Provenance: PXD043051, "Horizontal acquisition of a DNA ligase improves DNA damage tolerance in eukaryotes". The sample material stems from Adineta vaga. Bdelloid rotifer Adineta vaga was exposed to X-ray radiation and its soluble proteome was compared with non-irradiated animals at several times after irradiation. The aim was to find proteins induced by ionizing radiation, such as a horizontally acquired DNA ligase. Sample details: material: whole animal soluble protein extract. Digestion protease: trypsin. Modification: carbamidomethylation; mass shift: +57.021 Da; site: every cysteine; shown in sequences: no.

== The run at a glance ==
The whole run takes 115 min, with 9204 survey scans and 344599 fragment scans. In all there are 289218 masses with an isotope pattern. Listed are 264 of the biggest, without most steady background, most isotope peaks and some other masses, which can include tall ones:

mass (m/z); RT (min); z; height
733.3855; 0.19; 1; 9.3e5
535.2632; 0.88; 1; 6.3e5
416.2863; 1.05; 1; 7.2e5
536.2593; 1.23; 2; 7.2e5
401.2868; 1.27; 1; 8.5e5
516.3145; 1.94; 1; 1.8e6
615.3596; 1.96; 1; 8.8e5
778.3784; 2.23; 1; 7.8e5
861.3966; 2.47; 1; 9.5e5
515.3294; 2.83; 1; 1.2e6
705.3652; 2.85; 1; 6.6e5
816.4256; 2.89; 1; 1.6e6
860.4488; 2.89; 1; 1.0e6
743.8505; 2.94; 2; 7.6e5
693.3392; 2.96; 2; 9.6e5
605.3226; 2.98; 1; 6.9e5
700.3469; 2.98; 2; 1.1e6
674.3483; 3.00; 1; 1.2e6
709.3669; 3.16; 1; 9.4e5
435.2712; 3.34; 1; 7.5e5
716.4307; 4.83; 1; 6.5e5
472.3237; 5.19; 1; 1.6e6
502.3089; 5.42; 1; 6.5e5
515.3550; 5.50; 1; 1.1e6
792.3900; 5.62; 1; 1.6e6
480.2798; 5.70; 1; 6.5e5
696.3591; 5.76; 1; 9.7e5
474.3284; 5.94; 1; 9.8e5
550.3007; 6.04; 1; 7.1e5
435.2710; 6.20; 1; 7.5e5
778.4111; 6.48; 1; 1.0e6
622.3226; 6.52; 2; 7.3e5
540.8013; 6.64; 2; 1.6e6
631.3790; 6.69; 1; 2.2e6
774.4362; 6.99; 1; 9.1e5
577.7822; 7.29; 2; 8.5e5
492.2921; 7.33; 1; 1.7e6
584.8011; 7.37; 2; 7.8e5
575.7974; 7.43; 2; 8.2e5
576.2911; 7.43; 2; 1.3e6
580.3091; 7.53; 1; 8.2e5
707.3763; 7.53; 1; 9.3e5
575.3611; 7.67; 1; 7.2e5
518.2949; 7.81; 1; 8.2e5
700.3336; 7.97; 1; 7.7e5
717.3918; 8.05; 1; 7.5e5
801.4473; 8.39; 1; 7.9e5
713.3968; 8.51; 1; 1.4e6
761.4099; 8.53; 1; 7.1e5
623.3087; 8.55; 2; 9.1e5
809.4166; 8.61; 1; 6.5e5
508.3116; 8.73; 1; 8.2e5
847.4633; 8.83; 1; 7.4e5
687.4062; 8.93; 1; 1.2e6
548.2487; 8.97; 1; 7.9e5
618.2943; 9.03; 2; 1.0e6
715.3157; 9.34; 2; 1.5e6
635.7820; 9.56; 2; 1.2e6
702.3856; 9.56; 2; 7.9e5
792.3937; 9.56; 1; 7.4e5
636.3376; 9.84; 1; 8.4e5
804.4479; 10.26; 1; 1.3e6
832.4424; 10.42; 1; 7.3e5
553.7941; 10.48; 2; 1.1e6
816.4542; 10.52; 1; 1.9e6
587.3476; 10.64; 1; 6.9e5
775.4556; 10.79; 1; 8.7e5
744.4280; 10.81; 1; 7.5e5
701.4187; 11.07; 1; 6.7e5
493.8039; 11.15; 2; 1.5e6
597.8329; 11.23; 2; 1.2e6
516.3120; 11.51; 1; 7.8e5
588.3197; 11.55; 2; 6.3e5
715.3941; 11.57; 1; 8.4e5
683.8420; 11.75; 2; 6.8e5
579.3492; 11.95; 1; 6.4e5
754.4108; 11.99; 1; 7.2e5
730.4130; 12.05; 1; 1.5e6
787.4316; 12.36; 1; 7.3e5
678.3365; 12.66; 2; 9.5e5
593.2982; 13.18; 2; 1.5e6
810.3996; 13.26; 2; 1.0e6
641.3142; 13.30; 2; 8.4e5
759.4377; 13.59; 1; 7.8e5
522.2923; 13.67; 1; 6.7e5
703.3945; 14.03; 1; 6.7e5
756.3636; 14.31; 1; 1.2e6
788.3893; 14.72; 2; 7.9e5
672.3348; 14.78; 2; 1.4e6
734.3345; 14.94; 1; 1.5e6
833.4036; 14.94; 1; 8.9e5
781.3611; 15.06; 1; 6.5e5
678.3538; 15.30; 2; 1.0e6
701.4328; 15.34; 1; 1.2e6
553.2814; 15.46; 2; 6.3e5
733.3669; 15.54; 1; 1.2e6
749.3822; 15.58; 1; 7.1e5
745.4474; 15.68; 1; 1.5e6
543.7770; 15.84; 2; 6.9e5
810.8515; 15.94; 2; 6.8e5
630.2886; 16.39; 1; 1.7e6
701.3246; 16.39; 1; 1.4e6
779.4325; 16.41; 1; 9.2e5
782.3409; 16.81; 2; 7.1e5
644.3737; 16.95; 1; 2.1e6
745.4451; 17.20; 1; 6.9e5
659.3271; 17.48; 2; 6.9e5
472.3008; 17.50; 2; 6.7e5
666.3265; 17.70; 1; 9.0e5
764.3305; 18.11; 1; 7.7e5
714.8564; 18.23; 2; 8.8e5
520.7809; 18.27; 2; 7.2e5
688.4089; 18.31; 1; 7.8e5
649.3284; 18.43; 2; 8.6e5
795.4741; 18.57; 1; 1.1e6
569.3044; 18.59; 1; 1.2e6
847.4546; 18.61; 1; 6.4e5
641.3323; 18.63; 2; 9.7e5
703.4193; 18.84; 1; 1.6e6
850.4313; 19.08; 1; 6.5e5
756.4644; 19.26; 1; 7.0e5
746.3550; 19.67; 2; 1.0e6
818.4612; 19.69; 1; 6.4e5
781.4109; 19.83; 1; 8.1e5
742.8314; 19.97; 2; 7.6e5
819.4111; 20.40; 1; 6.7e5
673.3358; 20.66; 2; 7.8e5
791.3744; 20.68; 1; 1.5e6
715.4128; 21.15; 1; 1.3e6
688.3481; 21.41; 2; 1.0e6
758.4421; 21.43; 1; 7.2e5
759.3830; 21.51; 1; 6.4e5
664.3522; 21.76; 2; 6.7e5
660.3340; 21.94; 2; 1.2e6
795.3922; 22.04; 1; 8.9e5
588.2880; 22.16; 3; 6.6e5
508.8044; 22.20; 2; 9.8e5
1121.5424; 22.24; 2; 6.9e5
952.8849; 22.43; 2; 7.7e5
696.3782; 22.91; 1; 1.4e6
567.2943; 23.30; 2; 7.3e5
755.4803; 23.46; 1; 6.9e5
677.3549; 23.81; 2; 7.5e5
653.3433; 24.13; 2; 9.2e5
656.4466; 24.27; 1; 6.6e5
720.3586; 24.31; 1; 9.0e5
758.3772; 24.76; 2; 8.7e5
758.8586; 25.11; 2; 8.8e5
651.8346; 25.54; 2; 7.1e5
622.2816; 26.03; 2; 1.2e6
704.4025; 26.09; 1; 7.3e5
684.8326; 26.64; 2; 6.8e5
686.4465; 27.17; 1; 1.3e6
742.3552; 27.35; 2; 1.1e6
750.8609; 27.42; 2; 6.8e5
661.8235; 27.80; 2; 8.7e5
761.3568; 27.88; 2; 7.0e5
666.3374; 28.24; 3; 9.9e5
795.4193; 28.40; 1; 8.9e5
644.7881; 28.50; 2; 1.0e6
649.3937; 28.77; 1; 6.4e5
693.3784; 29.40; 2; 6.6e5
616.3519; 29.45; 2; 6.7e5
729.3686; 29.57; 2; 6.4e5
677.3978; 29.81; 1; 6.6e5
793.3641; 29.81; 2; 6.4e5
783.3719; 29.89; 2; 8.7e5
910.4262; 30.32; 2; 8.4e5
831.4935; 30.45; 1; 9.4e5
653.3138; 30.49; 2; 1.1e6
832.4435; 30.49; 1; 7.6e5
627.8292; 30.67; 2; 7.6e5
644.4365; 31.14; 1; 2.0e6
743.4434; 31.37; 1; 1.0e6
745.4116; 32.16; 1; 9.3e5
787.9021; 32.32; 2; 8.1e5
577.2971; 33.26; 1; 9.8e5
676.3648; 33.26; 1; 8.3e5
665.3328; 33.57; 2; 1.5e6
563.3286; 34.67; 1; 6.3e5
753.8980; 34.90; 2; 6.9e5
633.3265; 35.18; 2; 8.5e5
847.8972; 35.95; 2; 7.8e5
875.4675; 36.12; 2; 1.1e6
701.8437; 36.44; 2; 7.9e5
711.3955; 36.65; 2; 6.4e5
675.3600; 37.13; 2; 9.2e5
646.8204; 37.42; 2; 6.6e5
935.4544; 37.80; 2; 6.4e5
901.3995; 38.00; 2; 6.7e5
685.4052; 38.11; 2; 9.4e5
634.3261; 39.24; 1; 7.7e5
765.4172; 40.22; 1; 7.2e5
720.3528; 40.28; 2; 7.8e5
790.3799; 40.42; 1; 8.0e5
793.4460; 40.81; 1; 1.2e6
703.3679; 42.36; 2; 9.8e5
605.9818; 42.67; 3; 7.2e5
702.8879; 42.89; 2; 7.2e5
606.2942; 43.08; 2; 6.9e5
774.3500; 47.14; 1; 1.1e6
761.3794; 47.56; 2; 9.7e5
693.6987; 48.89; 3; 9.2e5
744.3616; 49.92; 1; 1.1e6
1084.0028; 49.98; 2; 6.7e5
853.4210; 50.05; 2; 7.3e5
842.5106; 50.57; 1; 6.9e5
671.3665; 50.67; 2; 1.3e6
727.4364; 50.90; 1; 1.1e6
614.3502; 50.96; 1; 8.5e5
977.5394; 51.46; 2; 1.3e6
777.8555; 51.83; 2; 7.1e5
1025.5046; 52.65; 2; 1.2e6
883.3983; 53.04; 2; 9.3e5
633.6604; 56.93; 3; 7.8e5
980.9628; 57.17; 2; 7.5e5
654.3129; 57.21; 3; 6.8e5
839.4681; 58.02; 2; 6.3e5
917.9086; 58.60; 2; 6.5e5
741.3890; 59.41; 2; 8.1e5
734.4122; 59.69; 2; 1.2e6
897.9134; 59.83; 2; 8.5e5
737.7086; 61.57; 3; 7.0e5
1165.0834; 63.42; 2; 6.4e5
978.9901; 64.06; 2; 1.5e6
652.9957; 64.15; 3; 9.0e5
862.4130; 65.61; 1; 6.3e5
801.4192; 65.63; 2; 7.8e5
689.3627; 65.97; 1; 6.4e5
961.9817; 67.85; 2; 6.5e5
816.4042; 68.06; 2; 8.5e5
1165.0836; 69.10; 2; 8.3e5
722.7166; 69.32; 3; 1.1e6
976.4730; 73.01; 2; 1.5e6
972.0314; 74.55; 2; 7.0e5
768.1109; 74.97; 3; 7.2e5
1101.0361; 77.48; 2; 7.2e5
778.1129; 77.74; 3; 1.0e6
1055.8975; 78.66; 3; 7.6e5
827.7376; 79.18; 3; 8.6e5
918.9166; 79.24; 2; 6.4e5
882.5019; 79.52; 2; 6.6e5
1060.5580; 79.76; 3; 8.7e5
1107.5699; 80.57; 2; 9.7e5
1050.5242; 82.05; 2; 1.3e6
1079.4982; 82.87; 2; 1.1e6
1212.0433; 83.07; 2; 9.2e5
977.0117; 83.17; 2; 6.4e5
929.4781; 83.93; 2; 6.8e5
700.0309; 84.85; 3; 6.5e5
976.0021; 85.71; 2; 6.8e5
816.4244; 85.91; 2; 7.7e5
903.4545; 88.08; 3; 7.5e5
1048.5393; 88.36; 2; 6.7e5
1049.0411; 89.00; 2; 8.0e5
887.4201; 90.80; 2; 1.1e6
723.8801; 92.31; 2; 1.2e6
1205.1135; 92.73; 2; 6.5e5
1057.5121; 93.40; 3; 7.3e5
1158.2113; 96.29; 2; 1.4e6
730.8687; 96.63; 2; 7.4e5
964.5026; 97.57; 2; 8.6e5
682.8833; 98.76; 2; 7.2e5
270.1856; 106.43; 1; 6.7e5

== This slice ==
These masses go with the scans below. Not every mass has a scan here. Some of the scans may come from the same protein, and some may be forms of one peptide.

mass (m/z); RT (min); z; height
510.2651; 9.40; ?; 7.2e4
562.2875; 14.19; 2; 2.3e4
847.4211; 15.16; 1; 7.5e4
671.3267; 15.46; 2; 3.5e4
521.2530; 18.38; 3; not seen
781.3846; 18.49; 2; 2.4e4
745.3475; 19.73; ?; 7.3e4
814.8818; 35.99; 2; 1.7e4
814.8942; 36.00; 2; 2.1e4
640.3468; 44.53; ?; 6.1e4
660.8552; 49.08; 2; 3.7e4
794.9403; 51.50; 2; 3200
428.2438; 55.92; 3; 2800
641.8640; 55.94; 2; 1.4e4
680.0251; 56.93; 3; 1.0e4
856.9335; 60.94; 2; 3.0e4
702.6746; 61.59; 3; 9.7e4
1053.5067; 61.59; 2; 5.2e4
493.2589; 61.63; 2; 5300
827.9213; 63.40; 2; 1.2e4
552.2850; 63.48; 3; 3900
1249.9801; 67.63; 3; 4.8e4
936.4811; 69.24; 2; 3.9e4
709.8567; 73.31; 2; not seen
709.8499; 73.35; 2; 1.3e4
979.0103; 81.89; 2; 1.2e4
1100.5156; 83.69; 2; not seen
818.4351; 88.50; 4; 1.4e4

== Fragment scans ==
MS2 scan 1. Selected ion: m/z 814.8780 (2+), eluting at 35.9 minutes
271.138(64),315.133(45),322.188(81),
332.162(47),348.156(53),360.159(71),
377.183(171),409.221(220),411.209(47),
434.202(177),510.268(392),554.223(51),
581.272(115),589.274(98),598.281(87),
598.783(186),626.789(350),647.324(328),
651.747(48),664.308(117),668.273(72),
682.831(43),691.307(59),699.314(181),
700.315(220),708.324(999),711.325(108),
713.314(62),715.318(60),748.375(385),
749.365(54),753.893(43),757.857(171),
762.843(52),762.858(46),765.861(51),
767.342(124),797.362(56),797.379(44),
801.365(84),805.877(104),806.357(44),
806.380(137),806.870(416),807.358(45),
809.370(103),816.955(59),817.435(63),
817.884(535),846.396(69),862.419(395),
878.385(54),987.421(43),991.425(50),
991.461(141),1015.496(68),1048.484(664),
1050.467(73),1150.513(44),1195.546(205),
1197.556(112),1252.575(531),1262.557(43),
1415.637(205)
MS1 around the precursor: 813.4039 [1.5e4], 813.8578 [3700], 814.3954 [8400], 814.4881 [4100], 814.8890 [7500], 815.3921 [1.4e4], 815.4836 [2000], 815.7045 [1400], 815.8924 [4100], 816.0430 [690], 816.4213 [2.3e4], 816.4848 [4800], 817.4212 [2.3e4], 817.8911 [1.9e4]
Best hit: unknown

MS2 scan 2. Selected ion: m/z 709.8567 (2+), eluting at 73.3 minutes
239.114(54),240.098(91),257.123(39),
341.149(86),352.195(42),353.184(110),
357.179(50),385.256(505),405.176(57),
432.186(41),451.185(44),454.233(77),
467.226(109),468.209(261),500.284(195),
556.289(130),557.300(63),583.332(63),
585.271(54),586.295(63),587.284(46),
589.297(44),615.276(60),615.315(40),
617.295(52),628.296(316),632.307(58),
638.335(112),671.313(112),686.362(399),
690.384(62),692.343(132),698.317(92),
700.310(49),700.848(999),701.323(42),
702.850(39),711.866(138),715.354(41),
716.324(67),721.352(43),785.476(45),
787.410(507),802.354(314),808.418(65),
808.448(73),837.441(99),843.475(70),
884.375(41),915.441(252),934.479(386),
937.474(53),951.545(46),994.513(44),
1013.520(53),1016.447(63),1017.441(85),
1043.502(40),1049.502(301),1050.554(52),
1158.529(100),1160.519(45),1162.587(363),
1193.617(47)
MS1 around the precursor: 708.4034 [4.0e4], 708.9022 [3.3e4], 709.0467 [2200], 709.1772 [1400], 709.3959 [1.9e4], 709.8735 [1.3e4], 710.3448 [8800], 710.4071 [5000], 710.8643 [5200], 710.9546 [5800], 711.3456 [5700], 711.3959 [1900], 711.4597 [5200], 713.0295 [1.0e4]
Best hit: QQLDFTWDPIR
Reliability: high, 99%
From: Maltase (BJG266_LOCUS11748, A0A814B9R3, Adineta steineri)
Peak assignments:
* 700.848 = parent-H2O++
* 787.410 = y(6)
* 385.256 = y(3)
* 686.362 = y(5)
* 934.479 = y(7)
* 1162.587 = y(9)
* 1049.502 = y(8)
* 468.209 = b(4)-NH3
* 500.284 = y(4)
* 353.184 = b(3)-NH3
* 467.226 = b(4)-H2O
* 240.098 = b(2)-NH3
* 1017.441 = b(8)-NH3
* 716.324 = b(6)-NH3
* 1016.447 = b(8)-H2O
* 615.276 = b(5)-NH3
* 632.307 = b(5)
* 239.114 = b(2)-H2O
* 357.179 = int QLD
* 352.195 = b(3)-H2O
* 257.123 = b(2)

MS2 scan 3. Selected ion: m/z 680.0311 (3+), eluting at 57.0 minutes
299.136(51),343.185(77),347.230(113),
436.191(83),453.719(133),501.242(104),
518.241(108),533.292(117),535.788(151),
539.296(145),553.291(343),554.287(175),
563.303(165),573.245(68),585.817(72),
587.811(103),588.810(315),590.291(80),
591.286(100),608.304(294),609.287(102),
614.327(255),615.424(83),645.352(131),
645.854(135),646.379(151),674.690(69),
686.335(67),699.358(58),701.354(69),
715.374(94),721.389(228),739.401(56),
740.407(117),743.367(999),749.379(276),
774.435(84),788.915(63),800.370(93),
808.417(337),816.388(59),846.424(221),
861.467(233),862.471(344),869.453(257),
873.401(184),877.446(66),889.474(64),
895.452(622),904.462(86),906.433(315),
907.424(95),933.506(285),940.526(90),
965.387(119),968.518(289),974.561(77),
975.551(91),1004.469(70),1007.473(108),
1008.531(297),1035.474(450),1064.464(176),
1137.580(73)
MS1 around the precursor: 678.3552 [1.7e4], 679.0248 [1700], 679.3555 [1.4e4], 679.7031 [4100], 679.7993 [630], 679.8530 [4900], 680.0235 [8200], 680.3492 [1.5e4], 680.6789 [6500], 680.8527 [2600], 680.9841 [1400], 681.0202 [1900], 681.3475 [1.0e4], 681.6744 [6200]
Best hit: LNRNELEVHALWTDISK
Reliability: high, 99%
From: Maltase (BJG266_LOCUS11748, A0A814B9R3, Adineta steineri)
Peak assignments:
* 862.471 = y(7)
* 553.291 = b(9)++
* 588.810 = b(10)++
* 968.518 = b(8)
* 933.506 = y(8)
* 749.379 = y(6)
* 869.453 = b(7)
* 846.424 = b(14)++
* 563.303 = y(5)
* 535.788 = y(9)++
* 645.854 = b(11)++ isotope
* 645.352 = b(11)++
* 740.407 = b(6)
* 347.230 = y(3)
* 940.526 = a(8)
* 788.915 = b(13)++
Probable co-eluting peptide: RWPDFNGYGFNLHCEK (3+), giving y(4) 573.245, y(5) 686.335, y(6) 800.370, b(7) 873.401, y(8) 1004.469

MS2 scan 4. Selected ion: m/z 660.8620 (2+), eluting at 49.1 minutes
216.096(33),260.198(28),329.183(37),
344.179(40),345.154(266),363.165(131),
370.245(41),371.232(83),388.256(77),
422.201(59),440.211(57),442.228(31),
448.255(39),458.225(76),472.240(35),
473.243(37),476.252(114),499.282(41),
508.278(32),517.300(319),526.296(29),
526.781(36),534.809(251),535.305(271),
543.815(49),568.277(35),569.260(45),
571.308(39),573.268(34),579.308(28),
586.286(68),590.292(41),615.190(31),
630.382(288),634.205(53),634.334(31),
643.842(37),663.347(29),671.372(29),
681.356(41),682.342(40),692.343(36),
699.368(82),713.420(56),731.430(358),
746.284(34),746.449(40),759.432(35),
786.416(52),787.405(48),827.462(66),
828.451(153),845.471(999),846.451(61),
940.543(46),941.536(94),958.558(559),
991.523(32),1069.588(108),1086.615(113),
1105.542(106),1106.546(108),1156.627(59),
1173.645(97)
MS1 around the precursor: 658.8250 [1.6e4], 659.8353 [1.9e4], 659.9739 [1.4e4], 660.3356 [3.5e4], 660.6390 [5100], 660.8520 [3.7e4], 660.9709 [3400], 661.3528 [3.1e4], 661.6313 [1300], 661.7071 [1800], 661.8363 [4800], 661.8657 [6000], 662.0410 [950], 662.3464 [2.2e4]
Best hit: FSQINTLEQLK
Reliability: high, 99%
From: a variant or close relative of Maltase (BJG266_LOCUS11748, A0A814B9R3, Adineta steineri)
Peak assignments:
* 845.471 = y(7)
* 958.558 = y(8)
* 731.430 = y(6)
* 517.300 = y(4)
* 630.382 = y(5)
* 535.305 = y(9)-NH3++
* 345.154 = b(3)-H2O
* 534.809 = y(9)-H2O++
* 828.451 = y(7)-NH3
* 363.165 = b(3)
* 476.252 = b(4)
* 1086.615 = y(9)
* 1069.588 = y(9)-NH3
* 1173.645 = y(10)
* 941.536 = y(8)-NH3
* 371.232 = y(3)-NH3
* 388.256 = y(3)
* 458.225 = int NTLE
* 827.462 = y(7)-H2O
* 1156.627 = y(10)-NH3
* 713.420 = y(6)-H2O
* 786.416 = b(7)-H2O
* 543.815 = y(9)++
* 787.405 = b(7)-NH3
* 940.543 = y(8)-H2O
* 370.245 = y(3)-H2O
* 499.282 = y(4)-H2O
* 590.292 = b(5)
* 344.179 = int TLE
* 448.255 = a(4)
* 329.183 = int SQI
* 472.240 = int TLEQ
* 573.268 = b(5)-NH3
* 216.096 = int SQ
* 260.198 = y(2)

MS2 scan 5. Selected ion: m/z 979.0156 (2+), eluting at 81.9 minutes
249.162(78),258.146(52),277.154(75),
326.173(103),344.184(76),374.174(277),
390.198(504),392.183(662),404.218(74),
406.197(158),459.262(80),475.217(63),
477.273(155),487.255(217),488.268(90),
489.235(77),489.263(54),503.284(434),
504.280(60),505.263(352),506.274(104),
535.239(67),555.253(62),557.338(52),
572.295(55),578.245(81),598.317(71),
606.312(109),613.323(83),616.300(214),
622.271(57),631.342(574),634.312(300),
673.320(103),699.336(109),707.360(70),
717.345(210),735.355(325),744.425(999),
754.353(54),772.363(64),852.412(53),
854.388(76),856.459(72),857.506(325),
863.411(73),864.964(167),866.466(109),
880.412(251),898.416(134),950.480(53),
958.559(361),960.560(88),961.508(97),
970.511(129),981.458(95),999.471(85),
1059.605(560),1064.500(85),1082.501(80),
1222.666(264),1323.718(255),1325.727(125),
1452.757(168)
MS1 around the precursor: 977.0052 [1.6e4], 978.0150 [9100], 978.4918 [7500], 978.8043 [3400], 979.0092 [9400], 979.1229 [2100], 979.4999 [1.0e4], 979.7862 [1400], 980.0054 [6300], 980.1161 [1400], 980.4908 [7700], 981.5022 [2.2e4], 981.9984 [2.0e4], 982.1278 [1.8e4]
Best hit: EVYLETYTTILQIDQK
Reliability: high, 99%
From: diphthine methyl ester synthase (OKA104_LOCUS25617, A0A819J4J3, Adineta steineri)
Peak assignments:
* 744.425 = y(6)
* 392.183 = b(3)
* 631.342 = y(5)
* 1059.605 = y(9)
* 390.198 = y(3)
* 503.284 = y(4)
* 958.559 = y(8)
* 505.263 = b(4)
* 857.506 = y(7)
* 735.355 = b(6)
* 634.312 = b(5)
* 374.174 = b(3)-H2O
* 1222.666 = y(10)
* 1323.718 = y(11)
* 880.412 = b(7)-H2O
* 487.255 = b(4)-H2O
* 616.300 = b(5)-H2O
* 717.345 = b(6)-H2O
* 1452.757 = y(12)
* 864.964 = y(14)++
* 406.197 = int YLE
* 477.273 = a(4)
* 898.416 = b(7)
* 970.511 = parent-NH3++
* 606.312 = a(5)
* 326.173 = int LET-H2O
* 981.458 = b(8)-H2O
* 999.471 = b(8)
* 613.323 = y(5)-H2O
* 1082.501 = b(9)-H2O
* 249.162 = int YL-CO
* 344.184 = int LET
* 277.154 = int YL
* 707.360 = a(6)
* 258.146 = y(2)-NH3

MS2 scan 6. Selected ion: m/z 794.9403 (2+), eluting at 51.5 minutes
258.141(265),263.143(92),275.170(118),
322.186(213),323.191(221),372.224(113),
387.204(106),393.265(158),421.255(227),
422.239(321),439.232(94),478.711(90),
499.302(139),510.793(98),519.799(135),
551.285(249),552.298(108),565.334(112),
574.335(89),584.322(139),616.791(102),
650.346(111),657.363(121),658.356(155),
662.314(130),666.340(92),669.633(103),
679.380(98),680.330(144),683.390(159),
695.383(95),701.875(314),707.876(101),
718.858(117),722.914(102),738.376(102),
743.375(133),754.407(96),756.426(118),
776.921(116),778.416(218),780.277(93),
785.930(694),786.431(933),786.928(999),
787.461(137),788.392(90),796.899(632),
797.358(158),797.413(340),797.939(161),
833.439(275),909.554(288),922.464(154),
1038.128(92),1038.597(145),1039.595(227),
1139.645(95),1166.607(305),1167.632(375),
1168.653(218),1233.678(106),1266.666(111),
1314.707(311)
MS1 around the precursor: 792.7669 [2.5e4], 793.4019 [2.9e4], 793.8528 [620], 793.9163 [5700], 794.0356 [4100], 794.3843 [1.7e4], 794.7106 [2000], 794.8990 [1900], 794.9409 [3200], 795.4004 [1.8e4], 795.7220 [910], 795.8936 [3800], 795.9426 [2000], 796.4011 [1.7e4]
Best hit: QTLRP[Oxidation]ALLEEFQK
Reliability: medium, 70%
From: a variant or close relative of Maltase (BJG266_LOCUS11748, A0A814B9R3, Adineta steineri), if the peptide is right
Peak assignments:
* 786.928 = parent-NH3++ isotope
* 786.431 = parent-NH3++
* 785.930 = parent-H2O++
* 1167.632 = b(10)
* 422.239 = y(3)
* 1314.707 = b(11)
* 909.554 = b(8)
* 258.141 = y(2)-NH3
* 551.285 = y(4)
* 683.390 = b(6)
* 1038.597 = b(9)
* 680.330 = y(5)
* 499.302 = b(4)
* 584.322 = b(10)++
* 519.799 = b(9)++
* 662.314 = y(5)-H2O
* 275.170 = y(2)
* 510.793 = b(9)-H2O++
* 1139.645 = a(10)

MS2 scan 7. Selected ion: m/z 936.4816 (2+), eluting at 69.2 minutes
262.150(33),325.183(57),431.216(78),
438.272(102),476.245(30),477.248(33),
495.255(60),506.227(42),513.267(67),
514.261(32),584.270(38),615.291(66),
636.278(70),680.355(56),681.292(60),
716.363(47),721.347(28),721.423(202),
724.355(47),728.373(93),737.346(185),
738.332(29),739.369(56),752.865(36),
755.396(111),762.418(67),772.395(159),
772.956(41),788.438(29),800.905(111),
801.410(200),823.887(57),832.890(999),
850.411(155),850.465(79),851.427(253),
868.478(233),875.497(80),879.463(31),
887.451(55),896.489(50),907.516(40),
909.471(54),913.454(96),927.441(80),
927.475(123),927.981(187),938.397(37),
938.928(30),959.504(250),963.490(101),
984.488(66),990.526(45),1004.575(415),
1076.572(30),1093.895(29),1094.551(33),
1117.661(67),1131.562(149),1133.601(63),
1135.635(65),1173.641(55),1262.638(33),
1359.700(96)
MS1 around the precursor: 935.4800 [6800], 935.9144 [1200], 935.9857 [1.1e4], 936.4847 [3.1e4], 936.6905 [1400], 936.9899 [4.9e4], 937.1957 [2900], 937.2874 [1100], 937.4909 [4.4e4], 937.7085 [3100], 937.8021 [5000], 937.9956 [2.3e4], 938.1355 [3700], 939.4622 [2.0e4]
Best hit: VATGPSPEGLLLTCVDSR
Reliability: high, 99%
From: Maltase (BJG266_LOCUS11748, A0A814B9R3, Adineta steineri)
Peak assignments:
* 851.427 = y(16)++
* 801.410 = y(15)++ isotope
* 927.981 = parent-NH3++
* 772.395 = y(14)++
* 850.411 = y(7)
* 927.475 = parent-H2O++
* 800.905 = y(15)++
* 963.490 = y(8)
* 1359.700 = y(12)
* 636.278 = y(5)
* 513.267 = b(6)
* 1135.635 = b(12)
* 1133.601 = y(10)
* 495.255 = b(6)-H2O
* 680.355 = y(12)++
* 739.369 = b(8)
* 909.471 = b(10)
* 262.150 = y(2)
* 1262.638 = y(11)
* 476.245 = y(4)
* 1076.572 = y(9)
* 721.347 = b(8)-H2O

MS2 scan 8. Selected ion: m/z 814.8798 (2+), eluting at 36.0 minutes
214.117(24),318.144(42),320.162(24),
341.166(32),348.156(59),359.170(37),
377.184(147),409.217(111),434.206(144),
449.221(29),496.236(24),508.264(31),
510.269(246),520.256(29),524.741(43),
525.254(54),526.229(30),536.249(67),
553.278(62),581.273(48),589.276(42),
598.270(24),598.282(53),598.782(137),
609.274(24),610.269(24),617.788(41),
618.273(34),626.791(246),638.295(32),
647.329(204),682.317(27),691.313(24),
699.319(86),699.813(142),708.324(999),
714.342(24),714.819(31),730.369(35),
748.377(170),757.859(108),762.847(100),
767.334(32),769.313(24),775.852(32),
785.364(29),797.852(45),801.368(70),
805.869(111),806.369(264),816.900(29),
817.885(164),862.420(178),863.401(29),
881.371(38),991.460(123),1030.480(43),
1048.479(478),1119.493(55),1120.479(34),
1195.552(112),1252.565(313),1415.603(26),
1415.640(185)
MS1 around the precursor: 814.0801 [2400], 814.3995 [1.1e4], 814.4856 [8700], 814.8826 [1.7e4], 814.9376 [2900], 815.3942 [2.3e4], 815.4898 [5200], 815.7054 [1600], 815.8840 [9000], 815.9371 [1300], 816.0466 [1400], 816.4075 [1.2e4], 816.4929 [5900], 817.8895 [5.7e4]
Best hit: NVYGFGENTHSSFR[Methyl]
Reliability: medium, 70%
From: Maltase (BJG266_LOCUS11748, A0A814B9R3, Adineta steineri), if the peptide is right
Peak assignments:
* 708.324 = y(12)++
* 1048.479 = y(9)
* 1252.565 = y(11)
* 806.369 = parent-NH3++
* 510.269 = y(4)
* 626.791 = y(11)++
* 647.329 = y(5)
* 1415.640 = y(12)
* 862.420 = y(7)
* 748.377 = y(6)
* 377.184 = b(3)
* 434.206 = b(4)
* 699.813 = y(12)-NH3++
* 991.460 = y(8)
* 1195.552 = y(10)
* 805.869 = parent-H2O++
* 757.859 = y(13)++
* 699.319 = y(12)-H2O++
* 553.278 = a(5)
* 1119.493 = b(10)
* 598.282 = y(10)++
* 581.273 = b(5)
* 1030.480 = y(9)-H2O
* 524.741 = y(9)++
* 589.276 = y(10)-H2O++
* 617.788 = y(11)-H2O++
* 881.371 = b(8)
* 359.170 = b(3)-H2O
* 730.369 = y(6)-H2O
* 618.273 = y(11)-NH3++
* 767.334 = b(7)
* 638.295 = b(6)
* 320.162 = int VYG
* 496.236 = y(8)++
* 214.117 = b(2)

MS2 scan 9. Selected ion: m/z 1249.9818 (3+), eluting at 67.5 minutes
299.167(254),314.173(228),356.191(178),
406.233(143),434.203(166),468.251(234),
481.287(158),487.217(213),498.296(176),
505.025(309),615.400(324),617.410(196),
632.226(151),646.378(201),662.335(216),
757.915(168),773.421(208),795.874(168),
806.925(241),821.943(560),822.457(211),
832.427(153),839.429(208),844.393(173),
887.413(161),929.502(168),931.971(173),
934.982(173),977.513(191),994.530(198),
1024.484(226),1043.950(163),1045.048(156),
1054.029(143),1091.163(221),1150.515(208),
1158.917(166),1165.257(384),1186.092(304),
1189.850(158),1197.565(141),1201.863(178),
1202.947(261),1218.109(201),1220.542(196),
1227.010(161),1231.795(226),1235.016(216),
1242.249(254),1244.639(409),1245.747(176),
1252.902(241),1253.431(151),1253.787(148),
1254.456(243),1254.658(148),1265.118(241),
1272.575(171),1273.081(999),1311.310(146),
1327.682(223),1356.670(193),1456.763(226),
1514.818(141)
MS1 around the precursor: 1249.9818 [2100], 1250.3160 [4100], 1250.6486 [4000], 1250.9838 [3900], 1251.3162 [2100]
Best hit: none found

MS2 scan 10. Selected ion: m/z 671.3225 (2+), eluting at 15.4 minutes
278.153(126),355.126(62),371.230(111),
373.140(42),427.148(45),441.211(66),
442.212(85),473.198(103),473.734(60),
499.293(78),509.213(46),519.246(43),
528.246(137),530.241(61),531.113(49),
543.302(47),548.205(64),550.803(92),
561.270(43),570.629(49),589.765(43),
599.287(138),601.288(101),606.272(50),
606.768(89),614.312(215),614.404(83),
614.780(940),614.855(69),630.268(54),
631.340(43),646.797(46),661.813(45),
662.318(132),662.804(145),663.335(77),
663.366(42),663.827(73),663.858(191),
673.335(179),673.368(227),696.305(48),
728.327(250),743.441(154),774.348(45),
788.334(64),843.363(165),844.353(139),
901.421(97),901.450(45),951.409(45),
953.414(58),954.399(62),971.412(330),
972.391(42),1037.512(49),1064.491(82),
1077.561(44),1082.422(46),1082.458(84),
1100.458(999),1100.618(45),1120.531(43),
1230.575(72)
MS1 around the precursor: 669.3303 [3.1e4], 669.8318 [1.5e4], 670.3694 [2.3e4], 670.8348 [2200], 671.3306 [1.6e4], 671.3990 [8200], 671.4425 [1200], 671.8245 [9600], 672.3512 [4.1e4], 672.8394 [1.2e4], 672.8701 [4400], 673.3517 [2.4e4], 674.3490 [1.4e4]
Best hit: VK[Methyl]EQDEASYMK
Reliability: medium, 65%
From: diphthine methyl ester synthase (OKA104_LOCUS25617, A0A819J4J3, Adineta steineri), if the peptide is right
Peak assignments:
* 1100.458 = y(9)
* 971.412 = y(8)
* 728.327 = y(6)
* 614.312 = b(5)
* 843.363 = y(7)
* 662.804 = parent-NH3++
* 599.287 = y(5)
* 528.246 = y(4)
* 662.318 = parent-H2O++
* 278.153 = y(2)
* 371.230 = b(3)
* 901.421 = b(8)
* 442.212 = b(8)-H2O++
* 1082.458 = y(9)-H2O
* 1064.491 = b(9)
* 499.293 = b(4)
* 441.211 = y(3)
* 954.399 = y(8)-NH3
* 953.414 = y(8)-H2O
* 589.765 = b(10)-NH3++

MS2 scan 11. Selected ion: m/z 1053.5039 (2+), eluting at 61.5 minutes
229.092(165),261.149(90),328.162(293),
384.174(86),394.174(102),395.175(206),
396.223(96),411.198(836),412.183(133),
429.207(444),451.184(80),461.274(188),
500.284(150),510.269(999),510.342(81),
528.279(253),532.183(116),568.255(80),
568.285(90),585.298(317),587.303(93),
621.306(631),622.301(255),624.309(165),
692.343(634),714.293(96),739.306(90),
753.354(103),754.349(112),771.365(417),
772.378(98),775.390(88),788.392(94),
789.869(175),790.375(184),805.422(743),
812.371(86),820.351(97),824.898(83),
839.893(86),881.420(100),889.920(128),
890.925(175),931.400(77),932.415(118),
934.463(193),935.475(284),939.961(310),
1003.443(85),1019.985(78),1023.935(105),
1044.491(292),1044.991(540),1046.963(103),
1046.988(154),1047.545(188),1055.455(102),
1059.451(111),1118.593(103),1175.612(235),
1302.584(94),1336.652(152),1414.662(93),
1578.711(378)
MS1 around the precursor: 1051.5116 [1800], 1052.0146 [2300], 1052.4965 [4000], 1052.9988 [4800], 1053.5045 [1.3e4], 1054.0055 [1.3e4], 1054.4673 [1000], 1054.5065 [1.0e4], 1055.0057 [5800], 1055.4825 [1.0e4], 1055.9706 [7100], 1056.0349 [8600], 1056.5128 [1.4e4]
Best hit: NNVTVGGECGALELACSINK
Reliability: high, 99%
From: Maltase (BJG266_LOCUS11748, A0A814B9R3, Adineta steineri)
Peak assignments:
* 510.269 = b(5)-H2O
* 411.198 = b(4)-H2O
* 805.422 = y(7)
* 692.343 = y(6)
* 621.306 = y(5)
* 1044.991 = parent-NH3++
* 429.207 = b(4)
* 771.365 = b(8)
* 1578.711 = y(15)
* 585.298 = b(6)
* 328.162 = b(3)
* 1044.491 = parent-H2O++
* 528.279 = b(5)
* 1175.612 = y(11)
* 934.463 = y(8)
* 461.274 = y(4)
* 1047.545 = y(9)
* 790.375 = y(15)++ isotope
* 789.869 = y(15)++
* 229.092 = b(2)
* 624.309 = b(7)-H2O
* 500.284 = a(5)
* 412.183 = b(4)-NH3
* 889.920 = y(17)++
* 754.349 = b(8)-NH3
* 1059.451 = b(11)
* 753.354 = b(8)-H2O
* 1118.593 = y(10)
* 881.420 = y(17)-NH3++
* 788.392 = y(7)-NH3
* 1414.662 = b(14)
* 931.400 = b(9)

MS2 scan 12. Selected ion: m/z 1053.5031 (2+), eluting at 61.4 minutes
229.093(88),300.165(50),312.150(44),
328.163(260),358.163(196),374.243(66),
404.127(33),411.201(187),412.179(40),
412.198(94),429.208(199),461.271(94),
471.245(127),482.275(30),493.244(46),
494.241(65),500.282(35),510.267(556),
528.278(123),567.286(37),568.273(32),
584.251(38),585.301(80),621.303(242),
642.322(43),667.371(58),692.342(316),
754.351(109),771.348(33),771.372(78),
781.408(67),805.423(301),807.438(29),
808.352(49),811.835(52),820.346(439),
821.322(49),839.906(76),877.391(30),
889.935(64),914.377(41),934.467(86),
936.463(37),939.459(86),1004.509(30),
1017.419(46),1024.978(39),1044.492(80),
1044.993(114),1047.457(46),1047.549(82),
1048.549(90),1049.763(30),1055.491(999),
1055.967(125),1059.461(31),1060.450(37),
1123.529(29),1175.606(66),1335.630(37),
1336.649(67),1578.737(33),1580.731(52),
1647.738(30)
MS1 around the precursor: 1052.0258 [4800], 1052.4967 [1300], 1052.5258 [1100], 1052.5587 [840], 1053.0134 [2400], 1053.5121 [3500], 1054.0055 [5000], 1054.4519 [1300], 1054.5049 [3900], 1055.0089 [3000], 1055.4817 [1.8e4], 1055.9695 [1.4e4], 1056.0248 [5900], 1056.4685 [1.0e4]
Same precursor as scan 11 and at about the same time. Shared peaks include that scan's y(5), y(6), y(7), y(8), y(9), y(11), y(15) and y(17)++.
Best hit: NNVTVGGECGALELACSINK
Reliability: high, 99%
From: Maltase (BJG266_LOCUS11748, A0A814B9R3, Adineta steineri)
Peak assignments:
* 510.267 = b(5)-H2O
* 692.342 = y(6)
* 805.423 = y(7)
* 328.163 = b(3)
* 621.303 = y(5)
* 429.208 = b(4)
* 411.201 = b(4)-H2O
* 528.278 = b(5)
* 1044.993 = parent-NH3++
* 461.271 = y(4)
* 1048.549 = y(9) isotope
* 229.093 = b(2)
* 939.459 = y(18)++
* 934.467 = y(8)
* 1047.549 = y(9)
* 585.301 = b(6)
* 1044.492 = parent-H2O++
* 771.372 = b(8)
* 1175.606 = y(11)
* 374.243 = y(3)
* 889.935 = y(17)++
* 300.165 = a(3)
* 642.322 = b(7)
* 914.377 = b(9)-NH3
* 412.179 = b(4)-NH3
* 567.286 = b(6)-H2O
* 1335.630 = y(12)
* 500.282 = a(5)
* 404.127 = int GGEC
* 1578.737 = y(15)
* 568.273 = b(6)-NH3
* 1059.461 = b(11)

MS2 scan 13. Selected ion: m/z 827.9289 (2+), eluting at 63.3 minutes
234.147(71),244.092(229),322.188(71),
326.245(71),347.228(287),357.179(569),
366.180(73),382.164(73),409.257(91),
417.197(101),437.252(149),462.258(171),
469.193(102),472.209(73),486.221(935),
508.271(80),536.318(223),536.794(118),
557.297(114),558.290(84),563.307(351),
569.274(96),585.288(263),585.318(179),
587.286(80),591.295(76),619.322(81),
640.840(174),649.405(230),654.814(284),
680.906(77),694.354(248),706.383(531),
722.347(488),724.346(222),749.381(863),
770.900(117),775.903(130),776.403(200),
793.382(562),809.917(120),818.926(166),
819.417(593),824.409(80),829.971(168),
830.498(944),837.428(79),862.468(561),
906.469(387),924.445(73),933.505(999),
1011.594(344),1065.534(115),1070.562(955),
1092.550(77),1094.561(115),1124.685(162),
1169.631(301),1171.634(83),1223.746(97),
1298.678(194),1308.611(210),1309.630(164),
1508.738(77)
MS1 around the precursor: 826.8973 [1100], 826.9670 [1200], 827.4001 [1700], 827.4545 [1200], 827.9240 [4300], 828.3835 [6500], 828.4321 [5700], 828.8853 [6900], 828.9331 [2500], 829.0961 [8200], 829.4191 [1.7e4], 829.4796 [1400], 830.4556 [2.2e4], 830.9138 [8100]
Compared with scan 3, this peptide measures about 383.23 Da lighter. The peaks in common include scan 3's y(3), y(5), y(6), y(7) and y(8). Shifted by that mass, divided by the ion's charge: that scan's b(6) to 357.179 (b(3) here), b(7) to 486.221 (b(4) here), b(8) to 585.288 (b(5) here), b(14)++ to 654.814 (b(11)++ here).
Best hit: NELEVHALWTDISK
Reliability: high, 99%
From: Maltase (BJG266_LOCUS11748, A0A814B9R3, Adineta steineri)
Peak assignments:
* 933.505 = y(8)
* 1070.562 = y(9)
* 486.221 = b(4)
* 749.381 = y(6)
* 819.417 = parent-NH3++
* 357.179 = b(3)
* 793.382 = b(7)
* 862.468 = y(7)
* 706.383 = y(12)++
* 722.347 = b(6)
* 906.469 = b(8)
* 563.307 = y(5)
* 1169.631 = y(10)
* 347.228 = y(3)
* 654.814 = b(11)++
* 585.288 = b(5)
* 694.354 = a(6)
* 244.092 = b(2)
* 1308.611 = b(11)
* 1298.678 = y(11)
* 585.318 = y(10)++
* 640.840 = y(11)-H2O++
* 462.258 = y(4)
* 818.926 = parent-H2O++
* 770.900 = y(13)++
* 557.297 = a(5)
* 469.193 = b(4)-NH3
* 417.197 = int TDIS
* 1092.550 = b(9)
* 1508.738 = b(13)
* 366.180 = int EVH
* 322.188 = int HAL
* 234.147 = y(2)

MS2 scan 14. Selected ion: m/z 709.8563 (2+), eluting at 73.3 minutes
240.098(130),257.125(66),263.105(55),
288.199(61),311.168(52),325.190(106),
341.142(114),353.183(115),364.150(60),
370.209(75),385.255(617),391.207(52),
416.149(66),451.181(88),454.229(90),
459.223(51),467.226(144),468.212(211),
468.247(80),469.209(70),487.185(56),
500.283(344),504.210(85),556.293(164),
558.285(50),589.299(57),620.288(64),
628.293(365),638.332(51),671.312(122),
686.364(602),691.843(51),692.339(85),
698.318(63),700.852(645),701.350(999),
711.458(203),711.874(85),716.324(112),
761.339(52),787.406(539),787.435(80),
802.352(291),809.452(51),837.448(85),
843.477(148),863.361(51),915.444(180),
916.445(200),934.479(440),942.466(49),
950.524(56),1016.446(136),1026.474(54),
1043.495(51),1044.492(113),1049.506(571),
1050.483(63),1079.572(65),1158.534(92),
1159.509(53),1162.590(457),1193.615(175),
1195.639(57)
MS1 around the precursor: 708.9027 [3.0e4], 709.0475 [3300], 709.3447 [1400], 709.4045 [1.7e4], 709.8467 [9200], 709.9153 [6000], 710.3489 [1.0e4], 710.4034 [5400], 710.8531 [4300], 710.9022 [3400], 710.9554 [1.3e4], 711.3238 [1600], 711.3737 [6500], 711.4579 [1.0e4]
Same precursor as scan 2 and at about the same time. The peaks in common include scan 2's b(2), y(3), y(4), y(5), y(6), y(7), y(8) and y(9).
Best hit: QQLDFTWDPIR
Reliability: high, 99%
From: Maltase (BJG266_LOCUS11748, A0A814B9R3, Adineta steineri)
Peak assignments:
* 701.350 = parent-NH3++
* 700.852 = parent-H2O++
* 385.255 = y(3)
* 686.364 = y(5)
* 1049.506 = y(8)
* 787.406 = y(6)
* 1162.590 = y(9)
* 934.479 = y(7)
* 500.283 = y(4)
* 468.212 = b(4)-NH3
* 467.226 = b(4)-H2O
* 1016.446 = b(8)-H2O
* 240.098 = b(2)-NH3
* 353.183 = b(3)-NH3
* 716.324 = b(6)-NH3
* 370.209 = b(3)
* 257.125 = b(2)
* 288.199 = y(2)
* 364.150 = int DFT
* 263.105 = int DF

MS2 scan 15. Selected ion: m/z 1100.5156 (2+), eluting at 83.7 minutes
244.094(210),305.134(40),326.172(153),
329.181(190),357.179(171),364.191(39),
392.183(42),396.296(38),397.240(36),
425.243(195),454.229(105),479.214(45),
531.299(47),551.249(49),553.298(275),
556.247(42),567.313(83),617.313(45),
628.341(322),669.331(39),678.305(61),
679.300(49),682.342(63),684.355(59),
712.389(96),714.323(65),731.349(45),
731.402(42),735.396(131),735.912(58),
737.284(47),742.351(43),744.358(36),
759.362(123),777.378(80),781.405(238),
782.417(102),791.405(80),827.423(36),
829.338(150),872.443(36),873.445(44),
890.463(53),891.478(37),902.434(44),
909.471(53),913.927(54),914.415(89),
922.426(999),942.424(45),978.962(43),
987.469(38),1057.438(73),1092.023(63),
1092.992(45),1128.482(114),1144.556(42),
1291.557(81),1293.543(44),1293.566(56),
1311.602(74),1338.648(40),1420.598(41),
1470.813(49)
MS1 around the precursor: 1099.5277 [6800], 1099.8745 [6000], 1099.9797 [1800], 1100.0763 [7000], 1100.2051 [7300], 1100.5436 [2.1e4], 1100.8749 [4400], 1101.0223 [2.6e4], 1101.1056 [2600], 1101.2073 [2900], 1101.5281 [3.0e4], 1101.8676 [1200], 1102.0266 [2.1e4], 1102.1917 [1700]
Best hit: DAGIPLDVQYADIDYM[Oxidation]DAAK
Reliability: high, 99%
From: Maltase (BJG266_LOCUS11748, A0A814B9R3, Adineta steineri)
Peak assignments:
* 922.426 = y(16)++
* 553.298 = int PLDVQ
* 781.405 = b(8)
* 244.094 = b(3)
* 425.243 = int PLDV
* 329.181 = a(4)
* 357.179 = b(4)
* 326.172 = int PLD
* 829.338 = y(7)
* 1128.482 = y(10)
* 454.229 = b(5)
* 567.313 = b(6)
* 1291.557 = y(11)
* 1057.438 = y(9)
* 714.323 = y(6)
* 682.342 = b(7)
* 913.927 = y(16)-NH3++
* 909.471 = b(9)
* 551.249 = y(5)
* 942.424 = y(8)
* 978.962 = y(17)++
* 392.183 = int IDY

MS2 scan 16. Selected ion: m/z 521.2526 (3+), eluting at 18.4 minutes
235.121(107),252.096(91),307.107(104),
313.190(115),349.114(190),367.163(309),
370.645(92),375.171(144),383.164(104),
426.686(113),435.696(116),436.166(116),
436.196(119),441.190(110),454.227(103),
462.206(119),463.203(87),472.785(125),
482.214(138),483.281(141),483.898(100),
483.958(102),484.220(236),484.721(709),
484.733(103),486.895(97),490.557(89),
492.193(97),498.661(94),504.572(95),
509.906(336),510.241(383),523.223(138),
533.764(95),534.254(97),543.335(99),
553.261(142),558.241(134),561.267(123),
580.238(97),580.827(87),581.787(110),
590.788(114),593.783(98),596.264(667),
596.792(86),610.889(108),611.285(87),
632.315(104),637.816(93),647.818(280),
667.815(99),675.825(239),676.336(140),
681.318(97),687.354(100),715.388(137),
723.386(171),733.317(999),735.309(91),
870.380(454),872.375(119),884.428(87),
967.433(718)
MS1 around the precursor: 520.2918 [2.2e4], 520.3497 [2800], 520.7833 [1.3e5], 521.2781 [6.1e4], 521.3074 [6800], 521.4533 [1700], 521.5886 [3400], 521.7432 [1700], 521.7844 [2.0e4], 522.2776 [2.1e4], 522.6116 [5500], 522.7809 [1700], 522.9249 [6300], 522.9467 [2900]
Best hit: NPGNLVPHHNCFR
Reliability: high, 99%
From: Maltase (BJG266_LOCUS11748, A0A814B9R3, Adineta steineri)
Peak assignments:
* 733.317 = y(5)
* 967.433 = y(7)
* 596.264 = y(4)
* 870.380 = y(6)
* 367.163 = y(5)++
* 675.825 = y(11)++
* 484.220 = y(7)++
* 482.214 = y(3)
* 436.196 = y(6)++ isotope
* 435.696 = y(6)++
* 581.787 = y(9)-NH3++
* 383.164 = b(4)
* 533.764 = y(8)++
* 252.096 = b(3)-NH3

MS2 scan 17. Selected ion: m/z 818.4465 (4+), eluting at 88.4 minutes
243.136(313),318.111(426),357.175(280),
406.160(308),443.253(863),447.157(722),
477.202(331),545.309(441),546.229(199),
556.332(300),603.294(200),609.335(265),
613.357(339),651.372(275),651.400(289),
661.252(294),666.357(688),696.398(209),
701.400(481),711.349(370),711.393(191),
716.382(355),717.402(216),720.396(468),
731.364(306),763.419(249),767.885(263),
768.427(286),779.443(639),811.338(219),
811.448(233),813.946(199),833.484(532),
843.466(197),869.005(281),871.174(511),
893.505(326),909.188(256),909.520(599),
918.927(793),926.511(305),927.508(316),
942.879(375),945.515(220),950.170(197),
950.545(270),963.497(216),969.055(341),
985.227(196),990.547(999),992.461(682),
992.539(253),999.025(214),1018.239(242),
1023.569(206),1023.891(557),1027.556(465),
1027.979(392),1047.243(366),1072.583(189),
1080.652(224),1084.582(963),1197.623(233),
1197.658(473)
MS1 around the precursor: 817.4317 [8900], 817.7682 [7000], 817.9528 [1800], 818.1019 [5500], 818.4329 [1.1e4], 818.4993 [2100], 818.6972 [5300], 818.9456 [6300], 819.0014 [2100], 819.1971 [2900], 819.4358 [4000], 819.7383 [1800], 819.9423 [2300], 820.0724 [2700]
Best hit: MADEVDLGRPLHSLVIVGQLHPLEIDYLK
Reliability: high, 99%
From: a variant or close relative of diphthine methyl ester synthase (OKA104_LOCUS25617, A0A819J4J3, Adineta steineri)
Peak assignments:
* 990.547 = y(8)
* 447.157 = b(4)
* 909.520 = y(24)+++ isotope
* 318.111 = b(3)
* 711.349 = b(13)++
* 1047.243 = y(28)+++
* 969.055 = y(17)++
* 893.505 = y(7)
* 731.364 = int PLEIDY
* 661.252 = b(6)
* 869.005 = y(15)++
* 651.372 = y(5)
* 767.885 = b(14)++
* 909.188 = y(24)+++
* 1023.569 = y(27)+++
* 546.229 = b(5)
* 813.946 = parent-H2O++++
* 950.170 = b(26)+++
* 985.227 = y(26)+++
* 1072.583 = b(20)++

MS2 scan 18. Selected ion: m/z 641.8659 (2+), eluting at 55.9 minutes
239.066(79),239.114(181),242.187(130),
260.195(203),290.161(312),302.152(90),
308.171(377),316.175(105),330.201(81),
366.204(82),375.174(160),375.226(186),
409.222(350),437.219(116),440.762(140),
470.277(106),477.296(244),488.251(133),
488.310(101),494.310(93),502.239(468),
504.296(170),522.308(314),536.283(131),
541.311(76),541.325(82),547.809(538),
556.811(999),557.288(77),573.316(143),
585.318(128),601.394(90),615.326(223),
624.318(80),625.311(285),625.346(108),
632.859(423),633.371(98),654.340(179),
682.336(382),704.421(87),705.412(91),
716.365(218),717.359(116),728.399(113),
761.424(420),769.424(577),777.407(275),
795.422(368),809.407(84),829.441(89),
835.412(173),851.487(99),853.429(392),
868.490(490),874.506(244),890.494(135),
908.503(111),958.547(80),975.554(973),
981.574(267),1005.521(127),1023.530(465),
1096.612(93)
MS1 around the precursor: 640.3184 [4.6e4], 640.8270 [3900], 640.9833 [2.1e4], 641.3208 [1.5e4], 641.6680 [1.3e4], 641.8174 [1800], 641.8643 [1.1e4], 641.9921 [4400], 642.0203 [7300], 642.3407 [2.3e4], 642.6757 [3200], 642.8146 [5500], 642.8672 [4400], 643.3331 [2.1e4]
Best hit: GLHTLCLLDIK
Reliability: high, 99%
From: diphthine methyl ester synthase (OKA104_LOCUS25617, A0A819J4J3, Adineta steineri)
Peak assignments:
* 556.811 = y(9)++
* 975.554 = y(8)
* 547.809 = y(9)-H2O++
* 1023.530 = b(9)
* 632.859 = parent-H2O++
* 761.424 = y(6)
* 682.336 = b(6)
* 308.171 = b(3)
* 795.422 = b(7)
* 409.222 = b(4)
* 522.308 = b(5)
* 290.161 = b(3)-H2O
* 777.407 = b(7)-H2O
* 874.506 = y(7)
* 260.195 = y(2)
* 375.226 = y(3)
* 239.114 = int HT
* 654.340 = a(6)
* 504.296 = b(5)-H2O
* 890.494 = b(8)-H2O
* 242.187 = y(2)-H2O
* 1005.521 = b(9)-H2O
* 908.503 = b(8)
* 488.310 = y(4)
* 494.310 = a(5)
* 601.394 = y(5)

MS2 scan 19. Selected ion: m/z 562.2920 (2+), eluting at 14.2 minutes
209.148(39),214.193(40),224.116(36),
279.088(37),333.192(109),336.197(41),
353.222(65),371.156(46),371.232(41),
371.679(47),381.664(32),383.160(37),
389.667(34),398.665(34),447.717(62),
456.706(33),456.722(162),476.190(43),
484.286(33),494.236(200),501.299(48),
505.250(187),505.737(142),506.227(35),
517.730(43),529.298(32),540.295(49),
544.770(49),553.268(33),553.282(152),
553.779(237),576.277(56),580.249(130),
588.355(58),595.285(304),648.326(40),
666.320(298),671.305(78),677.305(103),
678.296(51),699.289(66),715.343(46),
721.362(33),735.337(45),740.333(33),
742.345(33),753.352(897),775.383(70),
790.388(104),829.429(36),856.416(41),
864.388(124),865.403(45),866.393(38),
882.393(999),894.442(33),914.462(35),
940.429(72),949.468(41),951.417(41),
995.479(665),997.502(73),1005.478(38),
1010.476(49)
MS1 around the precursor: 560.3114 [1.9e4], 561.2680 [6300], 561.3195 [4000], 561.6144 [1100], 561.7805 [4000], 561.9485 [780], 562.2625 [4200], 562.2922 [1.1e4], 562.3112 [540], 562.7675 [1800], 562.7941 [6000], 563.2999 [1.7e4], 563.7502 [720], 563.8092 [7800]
Best hit: KLESATGFDR
Reliability: high, 99%
From: Maltase (BJG266_LOCUS11748, A0A814B9R3, Adineta steineri)
Peak assignments:
* 882.393 = y(8)
* 753.352 = y(7)
* 995.479 = y(9)
* 595.285 = y(5)
* 666.320 = y(6)
* 553.779 = parent-NH3++
* 494.236 = y(4)
* 553.282 = parent-H2O++
* 864.388 = y(8)-H2O
* 353.222 = b(3)-H2O
* 501.299 = a(5)
* 735.337 = y(7)-H2O
* 371.232 = b(3)
* 949.468 = b(9)
* 214.193 = a(2)
* 529.298 = b(5)

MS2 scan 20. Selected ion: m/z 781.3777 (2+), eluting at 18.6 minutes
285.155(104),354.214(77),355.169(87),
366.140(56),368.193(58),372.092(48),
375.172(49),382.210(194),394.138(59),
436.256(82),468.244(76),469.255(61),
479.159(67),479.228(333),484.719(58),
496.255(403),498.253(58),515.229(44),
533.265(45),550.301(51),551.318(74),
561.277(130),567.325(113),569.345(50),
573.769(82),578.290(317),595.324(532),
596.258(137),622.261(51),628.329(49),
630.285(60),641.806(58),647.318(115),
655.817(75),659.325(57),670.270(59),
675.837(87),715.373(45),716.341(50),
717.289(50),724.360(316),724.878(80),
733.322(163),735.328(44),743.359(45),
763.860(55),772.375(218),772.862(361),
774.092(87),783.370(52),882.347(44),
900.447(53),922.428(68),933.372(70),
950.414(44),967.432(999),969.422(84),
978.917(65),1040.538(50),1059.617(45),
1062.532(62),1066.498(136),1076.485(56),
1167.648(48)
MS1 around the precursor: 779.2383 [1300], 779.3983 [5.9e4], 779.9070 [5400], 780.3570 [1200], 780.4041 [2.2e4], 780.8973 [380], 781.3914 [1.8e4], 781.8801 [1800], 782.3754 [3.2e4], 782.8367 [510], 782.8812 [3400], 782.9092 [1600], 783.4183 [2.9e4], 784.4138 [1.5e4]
Same neutral mass as scan 16, in a different charge state and at about the same time. Shared peaks include that scan's y(4), y(5), y(7) and y(11)++.
Best hit: NPGNLVPHHNCFR
Reliability: high, 99%
From: Maltase (BJG266_LOCUS11748, A0A814B9R3, Adineta steineri)
Peak assignments:
* 967.432 = y(7)
* 595.324 = b(6)
* 496.255 = b(5)
* 772.862 = parent-NH3++
* 479.228 = b(5)-NH3
* 578.290 = b(6)-NH3
* 724.360 = y(12)++
* 772.375 = parent-H2O++
* 382.210 = int PGNL
* 733.322 = y(5)
* 596.258 = y(4)
* 1066.498 = y(8)
* 647.318 = y(10)++
* 567.325 = a(6)
* 285.155 = int GNL
* 675.837 = y(11)++
* 1062.532 = b(10)-H2O
* 366.140 = b(4)-NH3
* 950.414 = y(7)-NH3

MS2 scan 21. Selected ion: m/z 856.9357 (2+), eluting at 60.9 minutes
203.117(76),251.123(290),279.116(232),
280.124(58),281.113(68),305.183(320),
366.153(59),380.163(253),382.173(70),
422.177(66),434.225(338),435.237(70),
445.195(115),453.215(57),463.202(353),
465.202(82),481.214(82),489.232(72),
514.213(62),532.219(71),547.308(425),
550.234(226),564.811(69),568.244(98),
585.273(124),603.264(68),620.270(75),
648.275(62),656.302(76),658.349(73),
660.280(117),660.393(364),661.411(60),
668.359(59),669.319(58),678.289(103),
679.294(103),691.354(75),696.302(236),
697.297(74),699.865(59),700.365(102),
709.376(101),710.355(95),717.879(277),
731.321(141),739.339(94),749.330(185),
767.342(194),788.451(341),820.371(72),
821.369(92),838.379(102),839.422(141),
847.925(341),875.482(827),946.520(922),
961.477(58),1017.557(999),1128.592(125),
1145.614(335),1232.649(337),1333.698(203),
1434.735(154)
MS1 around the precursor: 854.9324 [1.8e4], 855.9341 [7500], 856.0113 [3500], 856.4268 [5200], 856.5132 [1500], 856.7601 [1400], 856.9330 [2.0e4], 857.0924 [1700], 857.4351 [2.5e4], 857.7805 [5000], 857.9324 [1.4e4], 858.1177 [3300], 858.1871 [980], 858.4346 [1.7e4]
Best hit: FMTTSQAASQILESAK
Reliability: high, 99%
From: diphthine methyl ester synthase (OKA104_LOCUS25617, A0A819J4J3, Adineta steineri)
Peak assignments:
* 1017.557 = y(10)
* 946.520 = y(9)
* 875.482 = y(8)
* 547.308 = y(5)
* 660.393 = y(6)
* 463.202 = b(4)-H2O
* 788.451 = y(7)
* 847.925 = parent-H2O++
* 434.225 = y(4)
* 1232.649 = y(12)
* 1145.614 = y(11)
* 305.183 = y(3)
* 251.123 = a(2)
* 717.879 = y(14)++
* 380.163 = b(3)
* 696.302 = b(6)
* 279.116 = b(2)
* 550.234 = b(5)-H2O
* 1333.698 = y(13)
* 767.342 = b(7)
* 749.330 = b(7)-H2O
* 1434.735 = y(14)
* 1128.592 = y(11)-NH3
* 678.289 = b(6)-H2O
* 838.379 = b(8)
* 568.244 = b(5)
* 481.214 = b(4)
* 658.349 = y(13)-H2O++
* 820.371 = b(8)-H2O
* 453.215 = a(4)

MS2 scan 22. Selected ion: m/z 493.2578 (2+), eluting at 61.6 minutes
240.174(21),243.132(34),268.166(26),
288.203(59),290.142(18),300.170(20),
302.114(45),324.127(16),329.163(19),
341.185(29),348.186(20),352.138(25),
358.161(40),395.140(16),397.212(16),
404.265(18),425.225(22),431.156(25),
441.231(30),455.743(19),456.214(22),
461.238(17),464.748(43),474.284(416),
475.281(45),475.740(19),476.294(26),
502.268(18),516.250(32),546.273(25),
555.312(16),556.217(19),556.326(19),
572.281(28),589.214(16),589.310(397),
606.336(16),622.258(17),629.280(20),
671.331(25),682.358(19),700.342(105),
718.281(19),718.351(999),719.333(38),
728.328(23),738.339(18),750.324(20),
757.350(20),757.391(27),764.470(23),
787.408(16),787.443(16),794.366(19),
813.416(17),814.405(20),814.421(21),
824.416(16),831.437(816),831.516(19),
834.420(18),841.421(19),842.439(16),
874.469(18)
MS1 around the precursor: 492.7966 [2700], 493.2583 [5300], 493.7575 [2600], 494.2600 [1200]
Best hit: GPLEDWLR
Reliability: high, 99%
From: Maltase (BJG266_LOCUS11748, A0A814B9R3, Adineta steineri)
Peak assignments:
* 718.351 = y(5)
* 831.437 = y(6)
* 474.284 = y(3)
* 589.310 = y(4)
* 700.342 = y(5)-H2O
* 288.203 = y(2)
* 302.114 = int DW
* 464.748 = y(7)++
* 358.161 = int LED
* 572.281 = y(4)-NH3
* 268.166 = b(3)
* 431.156 = int EDW
* 240.174 = a(3)
* 814.405 = y(6)-NH3
* 300.170 = int WL
* 455.743 = y(7)-H2O++
* 397.212 = b(4)

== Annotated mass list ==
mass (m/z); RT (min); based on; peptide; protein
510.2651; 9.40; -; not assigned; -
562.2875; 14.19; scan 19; KLESATGFDR; Maltase (A0A814B9R3)
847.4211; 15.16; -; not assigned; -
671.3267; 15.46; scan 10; VK[Methyl]EQDEASYMK (uncertain); diphthine methyl ester synthase (A0A819J4J3), if the peptide is right
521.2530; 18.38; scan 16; NPGNLVPHHNCFR; Maltase (A0A814B9R3)
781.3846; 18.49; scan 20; NPGNLVPHHNCFR; Maltase (A0A814B9R3)
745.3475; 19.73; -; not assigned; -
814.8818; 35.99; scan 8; NVYGFGENTHSSFR[Methyl] (uncertain); Maltase (A0A814B9R3), if the peptide is right
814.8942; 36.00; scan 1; not assigned; -
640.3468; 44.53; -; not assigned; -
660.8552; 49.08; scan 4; FSQINTLEQLK; a variant or close relative of Maltase (A0A814B9R3)
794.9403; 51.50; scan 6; QTLRP[Oxidation]ALLEEFQK (uncertain); a variant or close relative of Maltase (A0A814B9R3), if the peptide is right
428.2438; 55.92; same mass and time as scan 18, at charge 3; GLHTLCLLDIK; diphthine methyl ester synthase (A0A819J4J3)
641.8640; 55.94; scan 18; GLHTLCLLDIK; diphthine methyl ester synthase (A0A819J4J3)
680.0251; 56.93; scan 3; LNRNELEVHALWTDISK; Maltase (A0A814B9R3)
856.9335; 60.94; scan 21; FMTTSQAASQILESAK; diphthine methyl ester synthase (A0A819J4J3)
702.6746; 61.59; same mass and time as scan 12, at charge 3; NNVTVGGECGALELACSINK; Maltase (A0A814B9R3)
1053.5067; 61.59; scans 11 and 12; NNVTVGGECGALELACSINK; Maltase (A0A814B9R3)
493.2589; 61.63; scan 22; GPLEDWLR; Maltase (A0A814B9R3)
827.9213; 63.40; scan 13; NELEVHALWTDISK; Maltase (A0A814B9R3)
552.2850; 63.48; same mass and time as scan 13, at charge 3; NELEVHALWTDISK; Maltase (A0A814B9R3)
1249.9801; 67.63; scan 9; not assigned; -
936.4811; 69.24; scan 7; VATGPSPEGLLLTCVDSR; Maltase (A0A814B9R3)
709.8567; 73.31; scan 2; QQLDFTWDPIR; Maltase (A0A814B9R3)
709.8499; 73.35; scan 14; QQLDFTWDPIR; Maltase (A0A814B9R3)
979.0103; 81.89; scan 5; EVYLETYTTILQIDQK; diphthine methyl ester synthase (A0A819J4J3)
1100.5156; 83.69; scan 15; DAGIPLDVQYADIDYM[Oxidation]DAAK; Maltase (A0A814B9R3)
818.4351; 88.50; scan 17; MADEVDLGRPLHSLVIVGQLHPLEIDYLK; a variant or close relative of diphthine methyl ester synthase (A0A819J4J3)

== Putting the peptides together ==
- Scans 2, 3, 4, 7, 11, 12, 13, 14, 15, 16, 19, 20 and 22: 10 peptides of Maltase (BJG266_LOCUS11748, A0A814B9R3, Adineta steineri) or of its close relatives. Scans 6 and 8 may belong here too.
- Scans 5, 17, 18 and 21: 4 peptides of diphthine methyl ester synthase (OKA104_LOCUS25617, A0A819J4J3, Adineta steineri) or of its close relatives. Scan 10 may belong here too.